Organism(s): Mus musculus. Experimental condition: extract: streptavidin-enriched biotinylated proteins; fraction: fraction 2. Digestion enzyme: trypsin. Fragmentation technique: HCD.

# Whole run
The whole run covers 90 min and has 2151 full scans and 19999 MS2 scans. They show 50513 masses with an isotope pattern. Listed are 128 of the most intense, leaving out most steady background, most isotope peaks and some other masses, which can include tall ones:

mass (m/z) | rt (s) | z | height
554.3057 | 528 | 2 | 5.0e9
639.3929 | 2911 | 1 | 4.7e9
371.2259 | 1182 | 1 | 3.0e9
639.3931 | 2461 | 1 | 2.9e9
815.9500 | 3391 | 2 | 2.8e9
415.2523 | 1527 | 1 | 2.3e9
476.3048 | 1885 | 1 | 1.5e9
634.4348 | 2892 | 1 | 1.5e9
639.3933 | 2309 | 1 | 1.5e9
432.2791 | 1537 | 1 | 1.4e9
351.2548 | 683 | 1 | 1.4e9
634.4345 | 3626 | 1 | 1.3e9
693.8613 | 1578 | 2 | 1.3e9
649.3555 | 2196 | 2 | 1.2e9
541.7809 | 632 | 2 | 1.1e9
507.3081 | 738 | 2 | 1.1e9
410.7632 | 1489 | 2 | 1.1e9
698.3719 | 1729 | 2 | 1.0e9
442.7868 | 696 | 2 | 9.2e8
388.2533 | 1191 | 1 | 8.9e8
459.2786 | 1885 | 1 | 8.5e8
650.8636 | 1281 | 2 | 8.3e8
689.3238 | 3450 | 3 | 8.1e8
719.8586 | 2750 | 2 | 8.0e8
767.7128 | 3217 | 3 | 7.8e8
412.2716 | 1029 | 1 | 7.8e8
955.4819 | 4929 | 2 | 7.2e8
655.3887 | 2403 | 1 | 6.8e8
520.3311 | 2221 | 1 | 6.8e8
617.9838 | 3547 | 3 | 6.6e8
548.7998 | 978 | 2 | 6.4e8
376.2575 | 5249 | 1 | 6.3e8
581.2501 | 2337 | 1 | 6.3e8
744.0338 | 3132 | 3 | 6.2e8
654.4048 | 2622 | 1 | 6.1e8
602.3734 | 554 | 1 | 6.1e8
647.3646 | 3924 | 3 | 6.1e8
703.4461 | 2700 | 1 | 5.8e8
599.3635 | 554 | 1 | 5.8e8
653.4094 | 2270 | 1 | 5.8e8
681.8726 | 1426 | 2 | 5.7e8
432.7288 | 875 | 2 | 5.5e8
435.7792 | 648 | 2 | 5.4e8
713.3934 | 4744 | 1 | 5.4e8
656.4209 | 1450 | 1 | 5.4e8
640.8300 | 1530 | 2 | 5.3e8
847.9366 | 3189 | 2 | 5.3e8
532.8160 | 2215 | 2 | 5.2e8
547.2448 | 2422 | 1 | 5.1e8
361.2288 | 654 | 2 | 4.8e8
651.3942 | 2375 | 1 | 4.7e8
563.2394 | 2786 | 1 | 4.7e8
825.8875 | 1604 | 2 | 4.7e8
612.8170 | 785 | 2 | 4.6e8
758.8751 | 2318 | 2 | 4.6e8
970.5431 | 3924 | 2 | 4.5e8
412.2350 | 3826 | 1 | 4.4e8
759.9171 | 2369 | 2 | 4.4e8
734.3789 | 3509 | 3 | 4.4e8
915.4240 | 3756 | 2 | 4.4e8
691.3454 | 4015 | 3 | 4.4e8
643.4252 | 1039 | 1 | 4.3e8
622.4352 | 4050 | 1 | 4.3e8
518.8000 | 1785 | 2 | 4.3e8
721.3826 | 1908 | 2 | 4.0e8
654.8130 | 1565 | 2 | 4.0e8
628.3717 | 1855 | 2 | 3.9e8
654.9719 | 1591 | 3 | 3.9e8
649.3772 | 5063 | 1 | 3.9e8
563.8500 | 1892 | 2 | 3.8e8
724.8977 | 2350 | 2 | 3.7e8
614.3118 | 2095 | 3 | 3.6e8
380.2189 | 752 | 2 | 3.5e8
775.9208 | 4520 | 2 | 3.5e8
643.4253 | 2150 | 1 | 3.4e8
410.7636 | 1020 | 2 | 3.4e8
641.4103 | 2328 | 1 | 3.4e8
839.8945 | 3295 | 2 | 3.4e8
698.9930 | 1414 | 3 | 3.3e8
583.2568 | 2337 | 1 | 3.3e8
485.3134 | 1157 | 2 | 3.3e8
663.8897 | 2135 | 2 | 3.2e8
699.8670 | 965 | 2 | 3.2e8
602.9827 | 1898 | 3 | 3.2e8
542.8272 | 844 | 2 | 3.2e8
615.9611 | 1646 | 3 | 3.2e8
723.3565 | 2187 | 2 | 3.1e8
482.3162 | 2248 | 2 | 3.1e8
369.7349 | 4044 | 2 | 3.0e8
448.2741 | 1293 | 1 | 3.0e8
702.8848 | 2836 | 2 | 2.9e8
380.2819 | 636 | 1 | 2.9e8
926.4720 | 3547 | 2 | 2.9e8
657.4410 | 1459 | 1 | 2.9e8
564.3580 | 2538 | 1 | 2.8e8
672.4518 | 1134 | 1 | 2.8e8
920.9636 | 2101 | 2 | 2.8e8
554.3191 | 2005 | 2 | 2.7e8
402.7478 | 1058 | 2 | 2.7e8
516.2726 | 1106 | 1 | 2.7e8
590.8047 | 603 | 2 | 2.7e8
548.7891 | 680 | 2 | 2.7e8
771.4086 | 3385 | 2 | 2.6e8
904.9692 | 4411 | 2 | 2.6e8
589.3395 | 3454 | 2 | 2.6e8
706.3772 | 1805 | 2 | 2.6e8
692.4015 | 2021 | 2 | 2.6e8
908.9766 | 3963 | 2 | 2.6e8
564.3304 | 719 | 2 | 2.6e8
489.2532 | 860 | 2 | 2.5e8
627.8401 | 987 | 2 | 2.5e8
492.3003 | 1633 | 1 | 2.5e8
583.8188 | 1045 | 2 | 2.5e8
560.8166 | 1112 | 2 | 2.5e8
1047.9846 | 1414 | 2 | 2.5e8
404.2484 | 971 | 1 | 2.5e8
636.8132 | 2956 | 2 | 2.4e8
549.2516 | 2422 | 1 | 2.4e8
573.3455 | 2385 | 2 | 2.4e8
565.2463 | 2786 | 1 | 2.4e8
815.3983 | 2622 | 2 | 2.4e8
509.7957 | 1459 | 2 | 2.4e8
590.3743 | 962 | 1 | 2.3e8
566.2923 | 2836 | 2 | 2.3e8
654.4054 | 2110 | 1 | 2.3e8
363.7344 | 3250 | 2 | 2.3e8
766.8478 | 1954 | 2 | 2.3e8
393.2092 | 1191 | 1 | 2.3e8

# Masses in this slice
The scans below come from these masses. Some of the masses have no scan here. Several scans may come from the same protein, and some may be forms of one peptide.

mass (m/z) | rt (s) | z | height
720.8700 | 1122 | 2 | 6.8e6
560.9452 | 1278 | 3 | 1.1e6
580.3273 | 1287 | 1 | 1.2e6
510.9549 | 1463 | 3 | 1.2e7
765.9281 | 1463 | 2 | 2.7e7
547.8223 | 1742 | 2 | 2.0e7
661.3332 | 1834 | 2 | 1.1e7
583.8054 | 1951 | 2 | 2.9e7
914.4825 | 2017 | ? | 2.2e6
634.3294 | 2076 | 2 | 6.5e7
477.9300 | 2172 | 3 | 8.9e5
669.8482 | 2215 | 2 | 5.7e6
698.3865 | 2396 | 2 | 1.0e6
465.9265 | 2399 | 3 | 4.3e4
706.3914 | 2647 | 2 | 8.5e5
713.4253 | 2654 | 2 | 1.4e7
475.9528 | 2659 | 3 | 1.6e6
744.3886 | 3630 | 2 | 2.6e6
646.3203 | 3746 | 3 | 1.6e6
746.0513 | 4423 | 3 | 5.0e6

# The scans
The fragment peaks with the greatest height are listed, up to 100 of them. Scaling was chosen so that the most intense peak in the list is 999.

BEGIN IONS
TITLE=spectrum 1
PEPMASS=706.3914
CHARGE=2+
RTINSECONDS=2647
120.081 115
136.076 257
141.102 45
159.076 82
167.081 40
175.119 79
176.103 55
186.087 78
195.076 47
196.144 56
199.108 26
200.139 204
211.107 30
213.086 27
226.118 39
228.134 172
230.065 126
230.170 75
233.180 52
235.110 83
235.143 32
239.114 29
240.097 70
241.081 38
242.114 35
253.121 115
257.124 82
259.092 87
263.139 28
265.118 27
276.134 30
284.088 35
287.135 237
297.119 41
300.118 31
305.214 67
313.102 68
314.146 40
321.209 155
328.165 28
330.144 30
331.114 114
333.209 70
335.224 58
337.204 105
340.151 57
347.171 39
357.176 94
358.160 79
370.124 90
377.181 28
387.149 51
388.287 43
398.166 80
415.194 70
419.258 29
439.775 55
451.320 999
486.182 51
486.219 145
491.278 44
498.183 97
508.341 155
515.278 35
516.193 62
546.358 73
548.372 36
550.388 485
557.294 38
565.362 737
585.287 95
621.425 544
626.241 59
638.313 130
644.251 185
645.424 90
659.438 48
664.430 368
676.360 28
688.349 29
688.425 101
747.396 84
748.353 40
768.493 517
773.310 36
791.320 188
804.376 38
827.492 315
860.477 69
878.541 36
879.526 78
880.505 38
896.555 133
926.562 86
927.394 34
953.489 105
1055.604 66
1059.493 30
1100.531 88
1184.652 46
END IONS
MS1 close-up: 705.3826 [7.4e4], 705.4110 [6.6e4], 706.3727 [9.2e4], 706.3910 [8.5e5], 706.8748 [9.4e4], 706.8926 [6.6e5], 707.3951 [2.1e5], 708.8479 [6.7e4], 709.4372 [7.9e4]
Peak labels: 451.320 (y1), 508.341 (y2), 565.362 (y3), 664.430 (y4), 827.492 (y5), 926.562 (y6), 1055.604 (y7), 1184.652 (y8), 228.134 (b2), 357.176 (b3), 486.219 (b4), 585.287 (b5), 748.353 (b6), 211.107 (b2-NH3), 340.151 (b3-NH3), 200.139 (a2), 557.294 (a5), 358.160 (EEV internal), 377.181 (YVGG internal), 136.076 (Y immonium), 305.214 (whole tag)
Rank 1: NIEEVYVGGK(+304.21)
Certainty: secure

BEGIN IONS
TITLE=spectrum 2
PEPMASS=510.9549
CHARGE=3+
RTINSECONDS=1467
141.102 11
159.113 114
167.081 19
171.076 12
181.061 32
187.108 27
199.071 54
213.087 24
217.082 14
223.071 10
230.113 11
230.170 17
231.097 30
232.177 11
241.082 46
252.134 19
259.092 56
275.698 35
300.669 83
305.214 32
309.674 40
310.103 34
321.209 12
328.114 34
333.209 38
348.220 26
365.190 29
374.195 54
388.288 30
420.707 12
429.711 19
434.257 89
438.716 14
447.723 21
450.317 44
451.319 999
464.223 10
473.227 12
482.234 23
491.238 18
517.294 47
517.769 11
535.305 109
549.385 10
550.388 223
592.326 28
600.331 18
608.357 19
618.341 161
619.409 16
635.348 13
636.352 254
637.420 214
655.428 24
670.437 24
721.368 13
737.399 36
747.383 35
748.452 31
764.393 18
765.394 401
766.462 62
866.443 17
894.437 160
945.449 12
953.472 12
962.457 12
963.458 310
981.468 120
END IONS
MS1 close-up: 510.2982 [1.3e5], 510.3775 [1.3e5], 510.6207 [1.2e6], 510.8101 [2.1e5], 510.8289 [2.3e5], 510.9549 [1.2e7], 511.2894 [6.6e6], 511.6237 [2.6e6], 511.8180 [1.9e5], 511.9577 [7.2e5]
Peak labels: 451.319 (y1), 550.388 (y2), 275.698 (y2(2+)), 637.420 (y3), 766.462 (y4), 434.257 (b1), 535.305 (b2), 636.352 (b3), 765.394 (b4), 894.437 (b5), 981.468 (b6), 619.409 (y3-H2O), 748.452 (y4-H2O), 517.294 (b2-H2O), 618.341 (b3-H2O), 747.383 (b4-H2O), 963.458 (b6-H2O), 608.357 (a3), 737.399 (a4), 866.443 (a5), 953.472 (a6), 159.113 (SV-CO internal), 187.108 (SV internal), 199.071 (ES-H2O internal), 213.087 (TE-H2O internal), 217.082 (ES internal), 231.097 (TE internal), 241.082 (EE-H2O internal), 259.092 (EE internal), 305.214 (whole tag)
Rank 1: (+304.21)-ETTEESVK(+304.21)
Certainty: secure

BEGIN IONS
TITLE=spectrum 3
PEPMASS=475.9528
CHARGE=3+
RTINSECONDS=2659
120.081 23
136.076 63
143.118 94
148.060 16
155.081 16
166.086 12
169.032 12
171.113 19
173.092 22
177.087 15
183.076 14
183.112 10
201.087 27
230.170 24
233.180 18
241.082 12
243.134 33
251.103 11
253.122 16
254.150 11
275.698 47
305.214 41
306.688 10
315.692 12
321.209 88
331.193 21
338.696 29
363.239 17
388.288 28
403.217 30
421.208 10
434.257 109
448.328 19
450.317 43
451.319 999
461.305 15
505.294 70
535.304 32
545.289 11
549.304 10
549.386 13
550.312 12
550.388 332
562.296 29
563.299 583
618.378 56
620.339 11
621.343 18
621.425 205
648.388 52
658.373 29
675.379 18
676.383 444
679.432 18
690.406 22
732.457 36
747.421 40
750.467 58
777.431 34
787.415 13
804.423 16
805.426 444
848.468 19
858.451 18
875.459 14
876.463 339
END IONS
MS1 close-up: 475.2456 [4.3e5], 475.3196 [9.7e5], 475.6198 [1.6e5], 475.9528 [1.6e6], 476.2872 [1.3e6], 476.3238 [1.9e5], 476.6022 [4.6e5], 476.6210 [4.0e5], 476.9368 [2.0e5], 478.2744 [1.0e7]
Peak labels: 451.319 (y1), 550.388 (y2), 275.698 (y2(2+)), 621.425 (y3), 750.467 (y4), 434.257 (b1), 563.299 (b2), 676.383 (b3), 805.426 (b4), 876.463 (b5), 732.457 (y4-H2O), 545.289 (b2-H2O), 658.373 (b3-H2O), 787.415 (b4-H2O), 858.451 (b5-H2O), 535.304 (a2), 648.388 (a3), 777.431 (a4), 848.468 (a5), 143.118 (AV-CO internal), 171.113 (AV internal), 173.092 (EA-CO internal), 183.076 (EA-H2O internal), 201.087 (EA internal), 243.134 (EL internal), 305.214 (whole tag)
Rank 1: (+304.21)-EELEAVK(+304.21)
Certainty: uncertain
Competing matches: (+304.21)-EEIEAVK(+304.21) [uncertain]

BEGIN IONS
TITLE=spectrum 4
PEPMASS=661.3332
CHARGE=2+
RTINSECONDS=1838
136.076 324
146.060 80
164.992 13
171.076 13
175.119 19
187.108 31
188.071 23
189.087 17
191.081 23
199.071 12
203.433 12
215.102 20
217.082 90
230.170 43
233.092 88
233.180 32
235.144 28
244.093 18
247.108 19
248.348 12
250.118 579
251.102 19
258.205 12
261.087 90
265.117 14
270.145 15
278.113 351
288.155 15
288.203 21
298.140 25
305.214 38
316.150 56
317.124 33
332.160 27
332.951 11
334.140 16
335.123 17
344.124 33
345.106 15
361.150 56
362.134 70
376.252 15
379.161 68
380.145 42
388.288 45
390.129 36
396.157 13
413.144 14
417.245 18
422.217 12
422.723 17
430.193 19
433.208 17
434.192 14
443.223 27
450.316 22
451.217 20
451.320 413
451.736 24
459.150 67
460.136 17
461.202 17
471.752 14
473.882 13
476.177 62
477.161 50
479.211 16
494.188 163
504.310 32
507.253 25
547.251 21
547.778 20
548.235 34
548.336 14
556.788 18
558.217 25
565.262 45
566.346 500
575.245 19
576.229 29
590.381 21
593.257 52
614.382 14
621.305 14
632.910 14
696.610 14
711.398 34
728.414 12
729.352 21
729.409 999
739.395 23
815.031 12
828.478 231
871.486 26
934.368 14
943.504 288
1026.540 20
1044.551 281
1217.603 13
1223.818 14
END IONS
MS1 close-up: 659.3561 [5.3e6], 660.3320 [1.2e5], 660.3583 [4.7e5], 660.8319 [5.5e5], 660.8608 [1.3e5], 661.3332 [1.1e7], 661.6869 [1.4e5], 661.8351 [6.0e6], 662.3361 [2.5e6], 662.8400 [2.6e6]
Peak labels: 451.320 (y1), 566.346 (y2), 729.409 (y3), 828.478 (y4), 943.504 (y5), 1044.551 (y6), 278.113 (b2), 379.161 (b3), 494.188 (b4), 593.257 (b5), 548.336 (y2-H2O), 711.398 (y3-H2O), 1026.540 (y6-H2O), 261.087 (b2-NH3), 361.150 (b3-H2O), 362.134 (b3-NH3), 476.177 (b4-H2O), 477.161 (b4-NH3), 575.245 (b5-H2O), 576.229 (b5-NH3), 250.118 (a2), 565.262 (a5), 187.108 (DV-CO internal), 189.087 (TD-CO internal), 199.071 (TD-H2O internal), 215.102 (DV internal), 217.082 (TD internal), 247.108 (YT-H2O internal), 265.117 (YT internal), 298.140 (TDV-H2O internal), 316.150 (TDV internal), 380.145 (YTD internal), 479.211 (YTDV internal), 136.076 (Y immonium), 305.214 (whole tag)
Rank 1: NYTDVYDK(+304.21)
Certainty: secure

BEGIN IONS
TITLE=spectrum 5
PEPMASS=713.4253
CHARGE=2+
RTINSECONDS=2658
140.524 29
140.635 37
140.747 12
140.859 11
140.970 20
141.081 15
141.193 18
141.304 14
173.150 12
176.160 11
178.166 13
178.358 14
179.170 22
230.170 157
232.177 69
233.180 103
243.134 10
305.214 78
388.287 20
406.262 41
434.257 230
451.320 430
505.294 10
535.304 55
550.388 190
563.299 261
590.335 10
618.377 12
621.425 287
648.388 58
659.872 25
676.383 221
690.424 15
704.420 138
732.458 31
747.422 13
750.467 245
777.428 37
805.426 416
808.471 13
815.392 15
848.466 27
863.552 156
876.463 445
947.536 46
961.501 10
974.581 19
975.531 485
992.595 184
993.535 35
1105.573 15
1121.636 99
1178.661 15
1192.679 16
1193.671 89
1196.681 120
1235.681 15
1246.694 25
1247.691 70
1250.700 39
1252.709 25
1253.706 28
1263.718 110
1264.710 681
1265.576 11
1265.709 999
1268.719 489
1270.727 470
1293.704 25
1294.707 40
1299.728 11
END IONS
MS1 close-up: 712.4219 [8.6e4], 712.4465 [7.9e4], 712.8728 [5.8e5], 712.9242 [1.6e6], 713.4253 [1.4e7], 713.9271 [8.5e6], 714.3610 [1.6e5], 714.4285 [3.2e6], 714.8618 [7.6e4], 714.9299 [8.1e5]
Peak labels: 451.320 (y1), 550.388 (y2), 621.425 (y3), 750.467 (y4), 863.552 (y5), 992.595 (y6), 434.257 (b1), 563.299 (b2), 676.383 (b3), 805.426 (b4), 876.463 (b5), 975.531 (b6), 732.458 (y4-H2O), 974.581 (y6-H2O), 406.262 (a1), 535.304 (a2), 648.388 (a3), 777.428 (a4), 848.466 (a5), 947.536 (a6), 704.420 (precursor-H2O(2+)), 243.134 (EL internal), 305.214 (whole tag)
Rank 1: (+304.21)-EELEAVK(+304.21)
Certainty: uncertain
Competing matches: (+304.21)-EEIEAVK(+304.21) [uncertain]

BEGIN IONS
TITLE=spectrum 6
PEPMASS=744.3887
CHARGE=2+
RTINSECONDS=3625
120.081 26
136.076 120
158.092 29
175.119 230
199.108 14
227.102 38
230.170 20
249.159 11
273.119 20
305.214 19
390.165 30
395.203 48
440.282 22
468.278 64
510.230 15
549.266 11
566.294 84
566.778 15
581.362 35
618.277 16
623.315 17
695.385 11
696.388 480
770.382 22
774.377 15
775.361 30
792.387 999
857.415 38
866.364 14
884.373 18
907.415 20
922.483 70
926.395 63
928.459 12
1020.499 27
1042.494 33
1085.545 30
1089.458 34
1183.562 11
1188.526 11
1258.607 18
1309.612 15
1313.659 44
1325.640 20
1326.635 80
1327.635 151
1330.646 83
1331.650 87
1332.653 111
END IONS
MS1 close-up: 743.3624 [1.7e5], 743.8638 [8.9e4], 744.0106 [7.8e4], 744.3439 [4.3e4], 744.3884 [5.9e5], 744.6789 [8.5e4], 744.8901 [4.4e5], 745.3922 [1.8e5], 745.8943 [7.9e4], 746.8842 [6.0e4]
Peak labels: 175.119 (y1), 566.294 (y4), 792.387 (y6), 907.415 (y7), 1020.499 (y8), 468.278 (b1), 581.362 (b2), 696.388 (b3), 922.483 (b5), 1085.545 (b6), 1313.659 (b8), 158.092 (y1-NH3), 273.119 (y2-NH3), 549.266 (y4-NH3), 774.377 (y6-H2O), 775.361 (y6-NH3), 440.282 (a1), 199.108 (PE-CO internal), 227.102 (PE internal), 390.165 (PEY internal), 618.277 (PEYID internal), 136.076 (Y immonium), 305.214 (whole tag)
Rank 1: (+304.21)-YLDPEYIDR
Certainty: secure

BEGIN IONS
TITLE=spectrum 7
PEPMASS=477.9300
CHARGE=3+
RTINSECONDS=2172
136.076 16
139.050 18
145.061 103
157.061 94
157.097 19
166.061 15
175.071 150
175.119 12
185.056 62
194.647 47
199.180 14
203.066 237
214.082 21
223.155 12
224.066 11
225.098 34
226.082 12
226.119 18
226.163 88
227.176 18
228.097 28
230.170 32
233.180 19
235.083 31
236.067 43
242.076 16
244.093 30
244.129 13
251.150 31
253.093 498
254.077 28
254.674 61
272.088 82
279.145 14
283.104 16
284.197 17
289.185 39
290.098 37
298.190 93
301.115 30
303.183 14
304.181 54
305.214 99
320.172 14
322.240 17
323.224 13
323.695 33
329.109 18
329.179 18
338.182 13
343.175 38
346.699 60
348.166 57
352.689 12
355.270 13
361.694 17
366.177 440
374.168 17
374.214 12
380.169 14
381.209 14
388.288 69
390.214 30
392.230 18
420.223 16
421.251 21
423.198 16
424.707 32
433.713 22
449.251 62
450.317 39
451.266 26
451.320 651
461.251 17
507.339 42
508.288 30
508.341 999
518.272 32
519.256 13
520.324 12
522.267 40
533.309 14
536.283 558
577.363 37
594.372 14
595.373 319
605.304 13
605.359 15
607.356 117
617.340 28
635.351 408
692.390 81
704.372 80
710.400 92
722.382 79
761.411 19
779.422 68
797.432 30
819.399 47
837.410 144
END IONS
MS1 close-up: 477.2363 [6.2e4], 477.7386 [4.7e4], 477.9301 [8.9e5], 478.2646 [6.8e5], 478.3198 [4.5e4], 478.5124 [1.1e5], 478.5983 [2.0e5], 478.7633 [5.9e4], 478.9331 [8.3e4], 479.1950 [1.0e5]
Peak labels: 451.320 (y1), 226.163 (y1(2+)), 508.341 (y2), 254.674 (y2(2+)), 595.373 (y3), 298.190 (y3(2+)), 710.400 (y4), 797.432 (y5), 253.093 (b2), 366.177 (b3), 536.283 (b5), 635.351 (b6), 722.382 (b7), 361.694 (b7(2+)), 837.410 (b8), 577.363 (y3-H2O), 289.185 (y3-H2O(2+)), 692.390 (y4-H2O), 346.699 (y4-H2O(2+)), 779.422 (y5-H2O), 390.214 (y5-H2O(2+)), 235.083 (b2-H2O), 348.166 (b3-H2O), 461.251 (b4-H2O), 518.272 (b5-H2O), 617.340 (b6-H2O), 704.372 (b7-H2O), 352.689 (b7-H2O(2+)), 819.399 (b8-H2O), 225.098 (a2), 338.182 (a3), 508.288 (a5), 607.356 (a6), 145.061 (SG internal), 157.097 (GV internal), 175.071 (SD-CO internal), 185.056 (SD-H2O internal), 199.180 (LL-CO internal), 203.066 (SD internal), 223.155 (HL-CO internal), 226.119 (GVS-H2O internal), 227.176 (LL internal), 244.129 (GVS internal), 251.150 (HL internal), 272.088 (SDS-H2O internal), 284.197 (LLG internal), 290.098 (SDS internal), 305.214 (whole tag)
Rank 1: DHLLGVSDSGK(+304.21)
Certainty: secure

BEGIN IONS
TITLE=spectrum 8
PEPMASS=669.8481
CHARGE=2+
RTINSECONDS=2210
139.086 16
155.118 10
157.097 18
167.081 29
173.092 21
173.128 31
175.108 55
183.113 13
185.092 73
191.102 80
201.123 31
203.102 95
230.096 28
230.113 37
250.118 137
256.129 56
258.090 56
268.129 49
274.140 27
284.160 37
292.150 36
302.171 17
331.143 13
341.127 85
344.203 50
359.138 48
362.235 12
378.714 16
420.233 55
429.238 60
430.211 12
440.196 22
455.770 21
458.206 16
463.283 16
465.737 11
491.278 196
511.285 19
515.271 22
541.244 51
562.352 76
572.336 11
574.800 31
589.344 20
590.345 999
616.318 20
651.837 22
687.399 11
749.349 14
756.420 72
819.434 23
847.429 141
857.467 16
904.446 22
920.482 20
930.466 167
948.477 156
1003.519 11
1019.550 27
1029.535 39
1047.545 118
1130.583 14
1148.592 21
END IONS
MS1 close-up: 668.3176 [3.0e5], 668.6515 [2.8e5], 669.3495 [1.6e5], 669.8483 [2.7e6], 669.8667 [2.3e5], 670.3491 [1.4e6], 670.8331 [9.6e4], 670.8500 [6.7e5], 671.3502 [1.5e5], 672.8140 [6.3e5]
Peak labels: 191.102 (y2), 292.150 (y3), 749.349 (y7), 362.235 (b1), 491.278 (b2), 590.345 (b3), 687.399 (b4), 847.429 (b5), 948.477 (b6), 1047.545 (b7), 1148.592 (b8), 173.092 (y2-H2O), 274.140 (y3-H2O), 572.336 (b3-H2O), 930.466 (b6-H2O), 1029.535 (b7-H2O), 1130.583 (b8-H2O), 463.283 (a2), 562.352 (a3), 819.434 (a5), 920.482 (a6), 1019.550 (a7), 173.128 (TV-CO internal), 175.108 (TT-CO internal), 183.113 (TV-H2O internal), 185.092 (TT-H2O internal), 201.123 (TV internal), 203.102 (TT internal), 230.096 (PC(+57.02)-CO internal), 258.090 (PC(+57.02) internal), 284.160 (TVT-H2O internal), 302.171 (TVT internal), 341.127 (PC(+57.02)T-H2O internal), 359.138 (PC(+57.02)T internal), 458.206 (VPC(+57.02)T internal)
Rank 1: (+304.21)-GEVPC(+57.02)TVTTA
Certainty: secure

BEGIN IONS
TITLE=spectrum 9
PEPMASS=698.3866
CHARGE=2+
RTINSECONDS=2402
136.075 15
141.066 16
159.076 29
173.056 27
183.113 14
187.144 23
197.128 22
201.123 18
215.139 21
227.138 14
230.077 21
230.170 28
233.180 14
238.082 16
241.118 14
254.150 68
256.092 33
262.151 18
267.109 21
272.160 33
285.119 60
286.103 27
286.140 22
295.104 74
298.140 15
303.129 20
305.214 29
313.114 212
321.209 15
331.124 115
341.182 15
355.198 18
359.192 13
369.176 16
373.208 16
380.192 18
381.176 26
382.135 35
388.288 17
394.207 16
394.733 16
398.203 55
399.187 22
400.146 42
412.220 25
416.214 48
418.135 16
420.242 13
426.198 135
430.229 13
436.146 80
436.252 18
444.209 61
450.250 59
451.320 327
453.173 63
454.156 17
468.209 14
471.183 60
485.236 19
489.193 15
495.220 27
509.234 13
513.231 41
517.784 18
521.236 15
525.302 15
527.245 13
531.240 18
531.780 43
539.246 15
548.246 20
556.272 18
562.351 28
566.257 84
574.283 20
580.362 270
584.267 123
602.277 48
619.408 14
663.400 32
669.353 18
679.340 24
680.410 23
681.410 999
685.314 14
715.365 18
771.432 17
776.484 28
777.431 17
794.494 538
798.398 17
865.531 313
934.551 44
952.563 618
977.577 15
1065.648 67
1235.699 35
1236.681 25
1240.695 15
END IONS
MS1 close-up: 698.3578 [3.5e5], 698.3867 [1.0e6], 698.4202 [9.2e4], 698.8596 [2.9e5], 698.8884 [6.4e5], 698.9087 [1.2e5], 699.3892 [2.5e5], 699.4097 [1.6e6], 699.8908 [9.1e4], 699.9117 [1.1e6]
Peak labels: 451.320 (y1), 580.362 (y2), 681.410 (y3), 794.494 (y4), 865.531 (y5), 952.563 (y6), 1065.648 (y7), 173.056 (b2), 230.077 (b3), 331.124 (b4), 444.209 (b5), 531.240 (b6), 602.277 (b7), 715.365 (b8), 562.351 (y2-H2O), 663.400 (y3-H2O), 776.484 (y4-H2O), 934.551 (y6-H2O), 313.114 (b4-H2O), 426.198 (b5-H2O), 513.231 (b6-H2O), 584.267 (b7-H2O), 798.398 (b9-H2O), 303.129 (a4), 416.214 (a5), 574.283 (a7), 141.066 (GT-H2O internal), 159.076 (GT internal), 183.113 (IS-H2O internal), 187.144 (TI-CO internal), 197.128 (TI-H2O internal), 201.123 (IS internal), 215.139 (TI internal), 254.150 (GTI-H2O internal), 272.160 (GTI internal), 359.192 (GTIS internal), 373.208 (TISA internal), 305.214 (whole tag)
Rank 1: GDGTISAITEK(+304.21)
Certainty: secure

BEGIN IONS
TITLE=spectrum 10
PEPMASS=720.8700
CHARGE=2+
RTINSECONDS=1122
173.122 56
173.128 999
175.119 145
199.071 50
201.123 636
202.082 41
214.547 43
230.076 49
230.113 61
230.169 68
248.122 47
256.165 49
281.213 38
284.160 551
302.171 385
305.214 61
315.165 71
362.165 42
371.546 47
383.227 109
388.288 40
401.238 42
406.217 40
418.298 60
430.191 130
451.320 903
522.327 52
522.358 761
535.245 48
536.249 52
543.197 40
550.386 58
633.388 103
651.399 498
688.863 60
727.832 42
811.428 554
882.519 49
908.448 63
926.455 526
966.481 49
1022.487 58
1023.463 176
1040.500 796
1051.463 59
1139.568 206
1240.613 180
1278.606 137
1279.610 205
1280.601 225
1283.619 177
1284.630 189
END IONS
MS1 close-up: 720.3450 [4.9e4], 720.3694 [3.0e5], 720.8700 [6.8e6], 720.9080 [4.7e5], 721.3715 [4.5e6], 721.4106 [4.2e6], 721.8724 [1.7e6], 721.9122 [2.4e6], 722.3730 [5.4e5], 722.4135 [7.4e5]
Peak labels: 451.320 (y1), 522.358 (y2), 651.399 (y3), 811.428 (y4), 926.455 (y5), 1040.500 (y6), 1139.568 (y7), 1240.613 (y8), 201.123 (b2), 302.171 (b3), 401.238 (b4), 633.388 (y3-H2O), 908.448 (y5-H2O), 1022.487 (y6-H2O), 1023.463 (y6-NH3), 284.160 (b3-H2O), 383.227 (b4-H2O), 173.128 (a2), 202.082 (ND-CO internal), 230.076 (ND internal), 315.165 (TVN internal), 430.191 (TVND internal), 305.214 (whole tag)
Rank 1: TVTVNDC(+57.02)EAK(+304.21)
Certainty: secure

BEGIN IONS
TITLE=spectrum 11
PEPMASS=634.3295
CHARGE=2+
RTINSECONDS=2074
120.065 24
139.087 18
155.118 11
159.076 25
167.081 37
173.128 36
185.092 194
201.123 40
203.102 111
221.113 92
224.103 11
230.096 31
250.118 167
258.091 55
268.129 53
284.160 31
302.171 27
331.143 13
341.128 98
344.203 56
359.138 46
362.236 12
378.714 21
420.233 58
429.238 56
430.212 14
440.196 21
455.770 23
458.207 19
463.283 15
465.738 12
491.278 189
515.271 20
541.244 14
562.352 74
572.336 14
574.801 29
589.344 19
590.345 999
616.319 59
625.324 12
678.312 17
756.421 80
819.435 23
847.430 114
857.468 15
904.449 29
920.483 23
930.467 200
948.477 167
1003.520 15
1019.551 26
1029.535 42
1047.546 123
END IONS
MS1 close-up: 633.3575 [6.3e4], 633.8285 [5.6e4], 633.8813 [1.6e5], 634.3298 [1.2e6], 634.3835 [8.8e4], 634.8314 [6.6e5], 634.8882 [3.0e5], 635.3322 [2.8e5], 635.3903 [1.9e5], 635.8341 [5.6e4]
Against scan 8, this peptide measures about 71.04 Da lighter. Recurring here: scan 8's b1, b2, b3, b5, b6 and b7. Shifted by that mass: that scan's y2 to 120.065 (y1 here), y3 to 221.113 (y2 here), y7 to 678.312 (y6 here).
Peak labels: 120.065 (y1), 221.113 (y2), 678.312 (y6), 362.236 (b1), 491.278 (b2), 590.345 (b3), 847.430 (b5), 948.477 (b6), 1047.546 (b7), 203.102 (y2-H2O), 302.171 (y3-H2O), 572.336 (b3-H2O), 930.467 (b6-H2O), 1029.535 (b7-H2O), 463.283 (a2), 562.352 (a3), 819.435 (a5), 920.483 (a6), 1019.551 (a7), 625.324 (precursor-H2O(2+)), 173.128 (TV-CO internal), 201.123 (TV internal), 230.096 (PC(+57.02)-CO internal), 258.091 (PC(+57.02) internal), 341.128 (PC(+57.02)T-H2O internal), 359.138 (PC(+57.02)T internal), 458.207 (VPC(+57.02)T internal)
Rank 1: (+304.21)-GEVPC(+57.02)TVTT
Certainty: secure

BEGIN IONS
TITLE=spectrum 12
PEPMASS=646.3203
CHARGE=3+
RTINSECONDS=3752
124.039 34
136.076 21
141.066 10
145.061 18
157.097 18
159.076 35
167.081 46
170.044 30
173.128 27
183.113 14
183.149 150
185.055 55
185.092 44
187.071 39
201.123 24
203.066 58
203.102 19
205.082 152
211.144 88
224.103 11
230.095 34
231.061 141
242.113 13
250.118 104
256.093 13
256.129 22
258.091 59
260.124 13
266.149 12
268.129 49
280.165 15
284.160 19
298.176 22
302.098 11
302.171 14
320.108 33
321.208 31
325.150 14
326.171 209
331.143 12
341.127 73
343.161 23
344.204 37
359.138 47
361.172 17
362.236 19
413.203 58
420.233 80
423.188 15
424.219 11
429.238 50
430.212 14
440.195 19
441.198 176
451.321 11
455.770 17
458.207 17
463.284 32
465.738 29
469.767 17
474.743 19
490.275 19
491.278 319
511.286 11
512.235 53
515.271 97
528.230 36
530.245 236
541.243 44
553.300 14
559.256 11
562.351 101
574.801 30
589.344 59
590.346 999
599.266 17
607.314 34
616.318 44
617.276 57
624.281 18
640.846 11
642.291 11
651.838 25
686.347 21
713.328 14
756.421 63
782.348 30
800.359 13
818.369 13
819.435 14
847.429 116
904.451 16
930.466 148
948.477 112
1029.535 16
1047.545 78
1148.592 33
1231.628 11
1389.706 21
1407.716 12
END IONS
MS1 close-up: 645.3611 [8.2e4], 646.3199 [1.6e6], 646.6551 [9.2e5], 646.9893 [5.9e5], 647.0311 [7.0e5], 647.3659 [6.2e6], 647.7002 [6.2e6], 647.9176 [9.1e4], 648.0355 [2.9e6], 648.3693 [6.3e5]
Against scan 8, the neutral mass is about 598.26 Da heavier. Shared peaks include scan 8's b1, b2, b3, b5, b6, b7 and b8.
Peak labels: 205.082 (y2), 320.108 (y3), 530.245 (y5), 617.276 (y6), 362.236 (b1), 491.278 (b2), 590.346 (b3), 847.429 (b5), 948.477 (b6), 1047.545 (b7), 1148.592 (b8), 1407.716 (b11), 187.071 (y2-H2O), 302.098 (y3-H2O), 512.235 (y5-H2O), 599.266 (y6-H2O), 930.466 (b6-H2O), 1029.535 (b7-H2O), 1231.628 (b9-H2O), 1389.706 (b11-H2O), 463.284 (a2), 562.351 (a3), 819.435 (a5), 141.066 (AS-H2O internal), 157.097 (SP-CO internal), 159.076 (AS internal), 167.081 (SP-H2O internal), 173.128 (TV-CO internal), 183.113 (TV-H2O internal), 183.149 (PL-CO internal), 185.092 (SP internal), 201.123 (TV internal), 203.066 (DD-CO internal), 203.102 (TT internal), 211.144 (PL internal), 230.095 (PC(+57.02)-CO internal), 231.061 (DD internal), 242.113 (TAS-H2O internal), 256.129 (ASP internal), 258.091 (PC(+57.02) internal), 260.124 (TAS internal), 280.165 (SPL-H2O internal), 284.160 (TVT-H2O internal), 298.176 (SPL internal), 302.171 (TVT internal), 326.171 (EVP internal), 341.127 (PC(+57.02)T-H2O internal), 359.138 (PC(+57.02)T internal), 361.172 (TTAS internal), 413.203 (SPLD internal), 441.198 (PLDD internal), 458.207 (VPC(+57.02)T internal), 559.256 (PC(+57.02)TVT internal)
Rank 1: (+304.21)-GEVPC(+57.02)TVTTASPLDDA
Certainty: secure

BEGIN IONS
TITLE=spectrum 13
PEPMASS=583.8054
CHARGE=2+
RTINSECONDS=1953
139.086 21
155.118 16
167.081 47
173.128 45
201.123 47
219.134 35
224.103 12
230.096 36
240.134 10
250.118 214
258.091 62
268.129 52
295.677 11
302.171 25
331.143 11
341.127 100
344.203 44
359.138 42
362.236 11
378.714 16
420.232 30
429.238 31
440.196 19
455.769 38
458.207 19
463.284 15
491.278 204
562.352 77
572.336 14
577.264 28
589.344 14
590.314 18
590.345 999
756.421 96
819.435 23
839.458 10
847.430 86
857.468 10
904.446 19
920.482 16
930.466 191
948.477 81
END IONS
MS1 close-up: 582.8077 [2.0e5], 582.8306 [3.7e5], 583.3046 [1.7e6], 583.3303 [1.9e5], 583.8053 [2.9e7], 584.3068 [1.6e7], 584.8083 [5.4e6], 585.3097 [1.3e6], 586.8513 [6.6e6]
Compared with scan 11, the neutral mass is about 101.05 Da lighter. The peaks in common include that scan's b1, b2, b3, b5 and b6. Shifted by that mass: that scan's y6 to 577.264 (y5 here).
Peak labels: 219.134 (y2), 577.264 (y5), 362.236 (b1), 491.278 (b2), 590.345 (b3), 847.430 (b5), 948.477 (b6), 201.123 (y2-H2O), 302.171 (y3-H2O), 572.336 (b3-H2O), 930.466 (b6-H2O), 463.284 (a2), 562.352 (a3), 819.435 (a5), 920.482 (a6), 230.096 (PC(+57.02)-CO internal), 258.091 (PC(+57.02) internal), 341.127 (PC(+57.02)T-H2O internal), 359.138 (PC(+57.02)T internal), 458.207 (VPC(+57.02)T internal)
Rank 1: (+304.21)-GEVPC(+57.02)TVT
Certainty: secure

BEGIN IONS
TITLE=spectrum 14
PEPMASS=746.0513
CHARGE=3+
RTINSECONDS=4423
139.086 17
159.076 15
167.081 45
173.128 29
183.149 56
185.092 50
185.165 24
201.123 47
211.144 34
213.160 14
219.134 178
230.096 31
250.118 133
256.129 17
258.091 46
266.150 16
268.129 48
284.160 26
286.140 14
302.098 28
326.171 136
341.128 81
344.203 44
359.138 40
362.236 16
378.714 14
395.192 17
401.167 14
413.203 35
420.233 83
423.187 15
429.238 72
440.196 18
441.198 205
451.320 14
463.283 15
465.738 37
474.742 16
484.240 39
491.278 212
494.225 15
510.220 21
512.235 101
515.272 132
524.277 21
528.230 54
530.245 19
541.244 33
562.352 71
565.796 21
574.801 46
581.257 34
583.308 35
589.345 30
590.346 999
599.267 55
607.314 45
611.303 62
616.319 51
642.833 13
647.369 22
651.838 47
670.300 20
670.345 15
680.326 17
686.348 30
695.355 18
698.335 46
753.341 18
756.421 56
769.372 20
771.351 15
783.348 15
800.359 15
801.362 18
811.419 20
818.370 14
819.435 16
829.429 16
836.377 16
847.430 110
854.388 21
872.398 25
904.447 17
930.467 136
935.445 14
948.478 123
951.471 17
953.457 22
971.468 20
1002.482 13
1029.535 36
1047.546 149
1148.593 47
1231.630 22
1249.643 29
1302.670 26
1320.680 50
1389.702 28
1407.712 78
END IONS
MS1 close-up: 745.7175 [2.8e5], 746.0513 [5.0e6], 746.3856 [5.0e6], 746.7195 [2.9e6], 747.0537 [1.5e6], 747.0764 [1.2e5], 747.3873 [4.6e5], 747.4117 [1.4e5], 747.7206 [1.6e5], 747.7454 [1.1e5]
Compared with scan 12, the neutral mass is about 299.19 Da heavier. The peaks in common include scan 12's b1, b2, b3, b5, b6, b7, b8 and b11. Shifted by that mass: that scan's y5 to 829.429 (y8 here).
Peak labels: 219.134 (y2), 829.429 (y8), 1389.702 (y14), 362.236 (b1), 491.278 (b2), 590.346 (b3), 847.430 (b5), 948.478 (b6), 1047.546 (b7), 1148.593 (b8), 1249.643 (b9), 1320.680 (b10), 1407.712 (b11), 201.123 (y2-H2O), 811.419 (y8-H2O), 930.467 (b6-H2O), 1029.535 (b7-H2O), 1231.630 (b9-H2O), 1302.670 (b10-H2O), 463.283 (a2), 562.352 (a3), 819.435 (a5), 159.076 (AS internal), 167.081 (SP-H2O internal), 183.149 (PL-CO internal), 185.092 (SP internal), 185.165 (VL-CO internal), 211.144 (PL internal), 213.160 (VL internal), 230.096 (PC(+57.02)-CO internal), 256.129 (ASP internal), 258.091 (PC(+57.02) internal), 286.140 (DAV internal), 302.098 (DDA internal), 326.171 (EVP internal), 341.128 (PC(+57.02)T-H2O internal), 359.138 (PC(+57.02)T internal), 401.167 (DDAV internal), 413.203 (SPLD internal), 441.198 (PLDD internal), 512.235 (PLDDA internal), 611.303 (PLDDAV internal)
Rank 1: (+304.21)-GEVPC(+57.02)TVTTASPLDDAVLS
Certainty: secure

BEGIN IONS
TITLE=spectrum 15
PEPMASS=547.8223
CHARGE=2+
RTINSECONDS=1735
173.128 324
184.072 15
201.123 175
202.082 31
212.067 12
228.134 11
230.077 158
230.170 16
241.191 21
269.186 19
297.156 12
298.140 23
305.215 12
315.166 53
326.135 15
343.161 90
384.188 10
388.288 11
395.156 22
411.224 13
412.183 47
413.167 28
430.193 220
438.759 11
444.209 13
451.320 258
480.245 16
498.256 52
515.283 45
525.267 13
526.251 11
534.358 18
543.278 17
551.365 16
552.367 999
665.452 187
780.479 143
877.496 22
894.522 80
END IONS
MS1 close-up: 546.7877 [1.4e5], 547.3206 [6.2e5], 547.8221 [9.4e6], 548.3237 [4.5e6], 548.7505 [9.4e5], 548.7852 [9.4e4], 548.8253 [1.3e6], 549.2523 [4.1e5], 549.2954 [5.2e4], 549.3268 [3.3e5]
Peak labels: 451.320 (y1), 552.367 (y2), 665.452 (y3), 780.479 (y4), 894.522 (y5), 201.123 (b2), 315.166 (b3), 430.193 (b4), 543.278 (b5), 534.358 (y2-H2O), 877.496 (y5-NH3), 438.759 (y5-H2O(2+)), 297.156 (b3-H2O), 298.140 (b3-NH3), 412.183 (b4-H2O), 413.167 (b4-NH3), 525.267 (b5-H2O), 526.251 (b5-NH3), 173.128 (a2), 515.283 (a5), 202.082 (ND-CO internal), 228.134 (LN internal), 230.077 (ND internal), 343.161 (LND internal), 444.209 (NDIT internal), 305.215 (whole tag)
Rank 1: SLNDITK(+304.21)
Certainty: secure

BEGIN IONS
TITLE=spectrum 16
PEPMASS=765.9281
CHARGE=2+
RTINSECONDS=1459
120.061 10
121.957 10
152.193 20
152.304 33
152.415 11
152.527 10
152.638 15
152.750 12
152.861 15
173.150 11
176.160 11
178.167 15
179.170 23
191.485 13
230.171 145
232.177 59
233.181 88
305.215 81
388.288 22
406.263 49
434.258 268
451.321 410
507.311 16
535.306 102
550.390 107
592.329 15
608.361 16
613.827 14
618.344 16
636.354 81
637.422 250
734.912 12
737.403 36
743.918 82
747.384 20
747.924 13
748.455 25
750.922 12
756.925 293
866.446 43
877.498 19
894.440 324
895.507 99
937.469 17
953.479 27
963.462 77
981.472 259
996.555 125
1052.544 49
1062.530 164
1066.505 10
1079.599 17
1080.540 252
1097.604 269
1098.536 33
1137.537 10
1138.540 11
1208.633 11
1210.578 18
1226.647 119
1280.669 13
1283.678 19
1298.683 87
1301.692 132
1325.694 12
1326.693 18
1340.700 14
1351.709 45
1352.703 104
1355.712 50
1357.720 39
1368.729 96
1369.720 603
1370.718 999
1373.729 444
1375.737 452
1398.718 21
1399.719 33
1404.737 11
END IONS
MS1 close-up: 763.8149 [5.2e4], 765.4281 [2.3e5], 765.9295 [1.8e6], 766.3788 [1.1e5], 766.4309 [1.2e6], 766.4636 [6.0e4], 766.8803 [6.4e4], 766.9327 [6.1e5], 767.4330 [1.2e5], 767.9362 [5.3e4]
The same neutral mass as scan 2, at another charge and at about the same time. The peaks in common include scan 2's b1, b2, b3, b5, b6, y1, y2 and y3.
Peak labels: 451.321 (y1), 550.390 (y2), 637.422 (y3), 895.507 (y5), 996.555 (y6), 1097.604 (y7), 434.258 (b1), 535.306 (b2), 636.354 (b3), 894.440 (b5), 981.472 (b6), 1080.540 (b7), 748.455 (y4-H2O), 877.498 (y5-H2O), 1079.599 (y7-H2O), 618.344 (b3-H2O), 747.384 (b4-H2O), 963.462 (b6-H2O), 1062.530 (b7-H2O), 406.263 (a1), 507.311 (a2), 608.361 (a3), 866.446 (a5), 953.479 (a6), 1052.544 (a7), 756.925 (precursor-H2O(2+)), 305.215 (whole tag)
Rank 1: (+304.21)-ETTEESVK(+304.21)
Certainty: secure

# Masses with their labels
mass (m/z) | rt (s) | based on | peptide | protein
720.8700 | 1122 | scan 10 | TVTVNDC(+57.02)EAK(+304.21) | Slc6a11
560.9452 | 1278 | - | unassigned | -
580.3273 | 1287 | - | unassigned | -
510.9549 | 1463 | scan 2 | (+304.21)-ETTEESVK(+304.21) | Gda
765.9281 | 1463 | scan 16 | (+304.21)-ETTEESVK(+304.21) | Gda
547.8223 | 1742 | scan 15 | SLNDITK(+304.21) | Atp5po
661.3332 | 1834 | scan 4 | NYTDVYDK(+304.21) | Gda
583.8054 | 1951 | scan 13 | (+304.21)-GEVPC(+57.02)TVT | Atp5po
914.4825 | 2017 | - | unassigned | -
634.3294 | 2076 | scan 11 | (+304.21)-GEVPC(+57.02)TVTT | Atp5po
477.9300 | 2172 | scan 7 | DHLLGVSDSGK(+304.21) | Gda
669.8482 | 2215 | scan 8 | (+304.21)-GEVPC(+57.02)TVTTA | Atp5po
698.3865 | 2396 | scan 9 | GDGTISAITEK(+304.21) | Slc6a11
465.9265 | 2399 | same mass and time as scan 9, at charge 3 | GDGTISAITEK(+304.21) | Slc6a11
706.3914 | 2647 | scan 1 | NIEEVYVGGK(+304.21) | Gda
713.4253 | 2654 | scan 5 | (+304.21)-EELEAVK(+304.21) (I or L uncertain) | Gda (or a close relative)
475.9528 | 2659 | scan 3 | (+304.21)-EELEAVK(+304.21) (I or L uncertain) | Gda (or a close relative)
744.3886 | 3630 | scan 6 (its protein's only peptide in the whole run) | (+304.21)-YLDPEYIDR | Dctn3 (rests on one peptide)
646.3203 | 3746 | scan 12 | (+304.21)-GEVPC(+57.02)TVTTASPLDDA | Atp5po
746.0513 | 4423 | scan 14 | (+304.21)-GEVPC(+57.02)TVTTASPLDDAVLS | Atp5po

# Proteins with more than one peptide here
- Scans 1, 2, 3, 4, 5, 7 and 16: 5 peptides of Guanine deaminase (Gda, Q9R111). These scans cover residues 31-41, 182-189, 246-252, 260-267 and 436-445 of its 454 residues. 1 of the peptides could also come from a close relative.
- Scans 8, 11, 12, 13, 14 and 15: 6 peptides of ATP synthase peripheral stalk subunit OSCP, mitochondrial (Atp5po, Q9DB20). These scans cover residues 91-97 and 137-155 of its 213 residues.
- Scans 9 and 10: 2 peptides of Sodium- and chloride-dependent GABA transporter 3 (Slc6a11, P31650). These scans cover residues 601-610 and 613-623 of its 627 residues.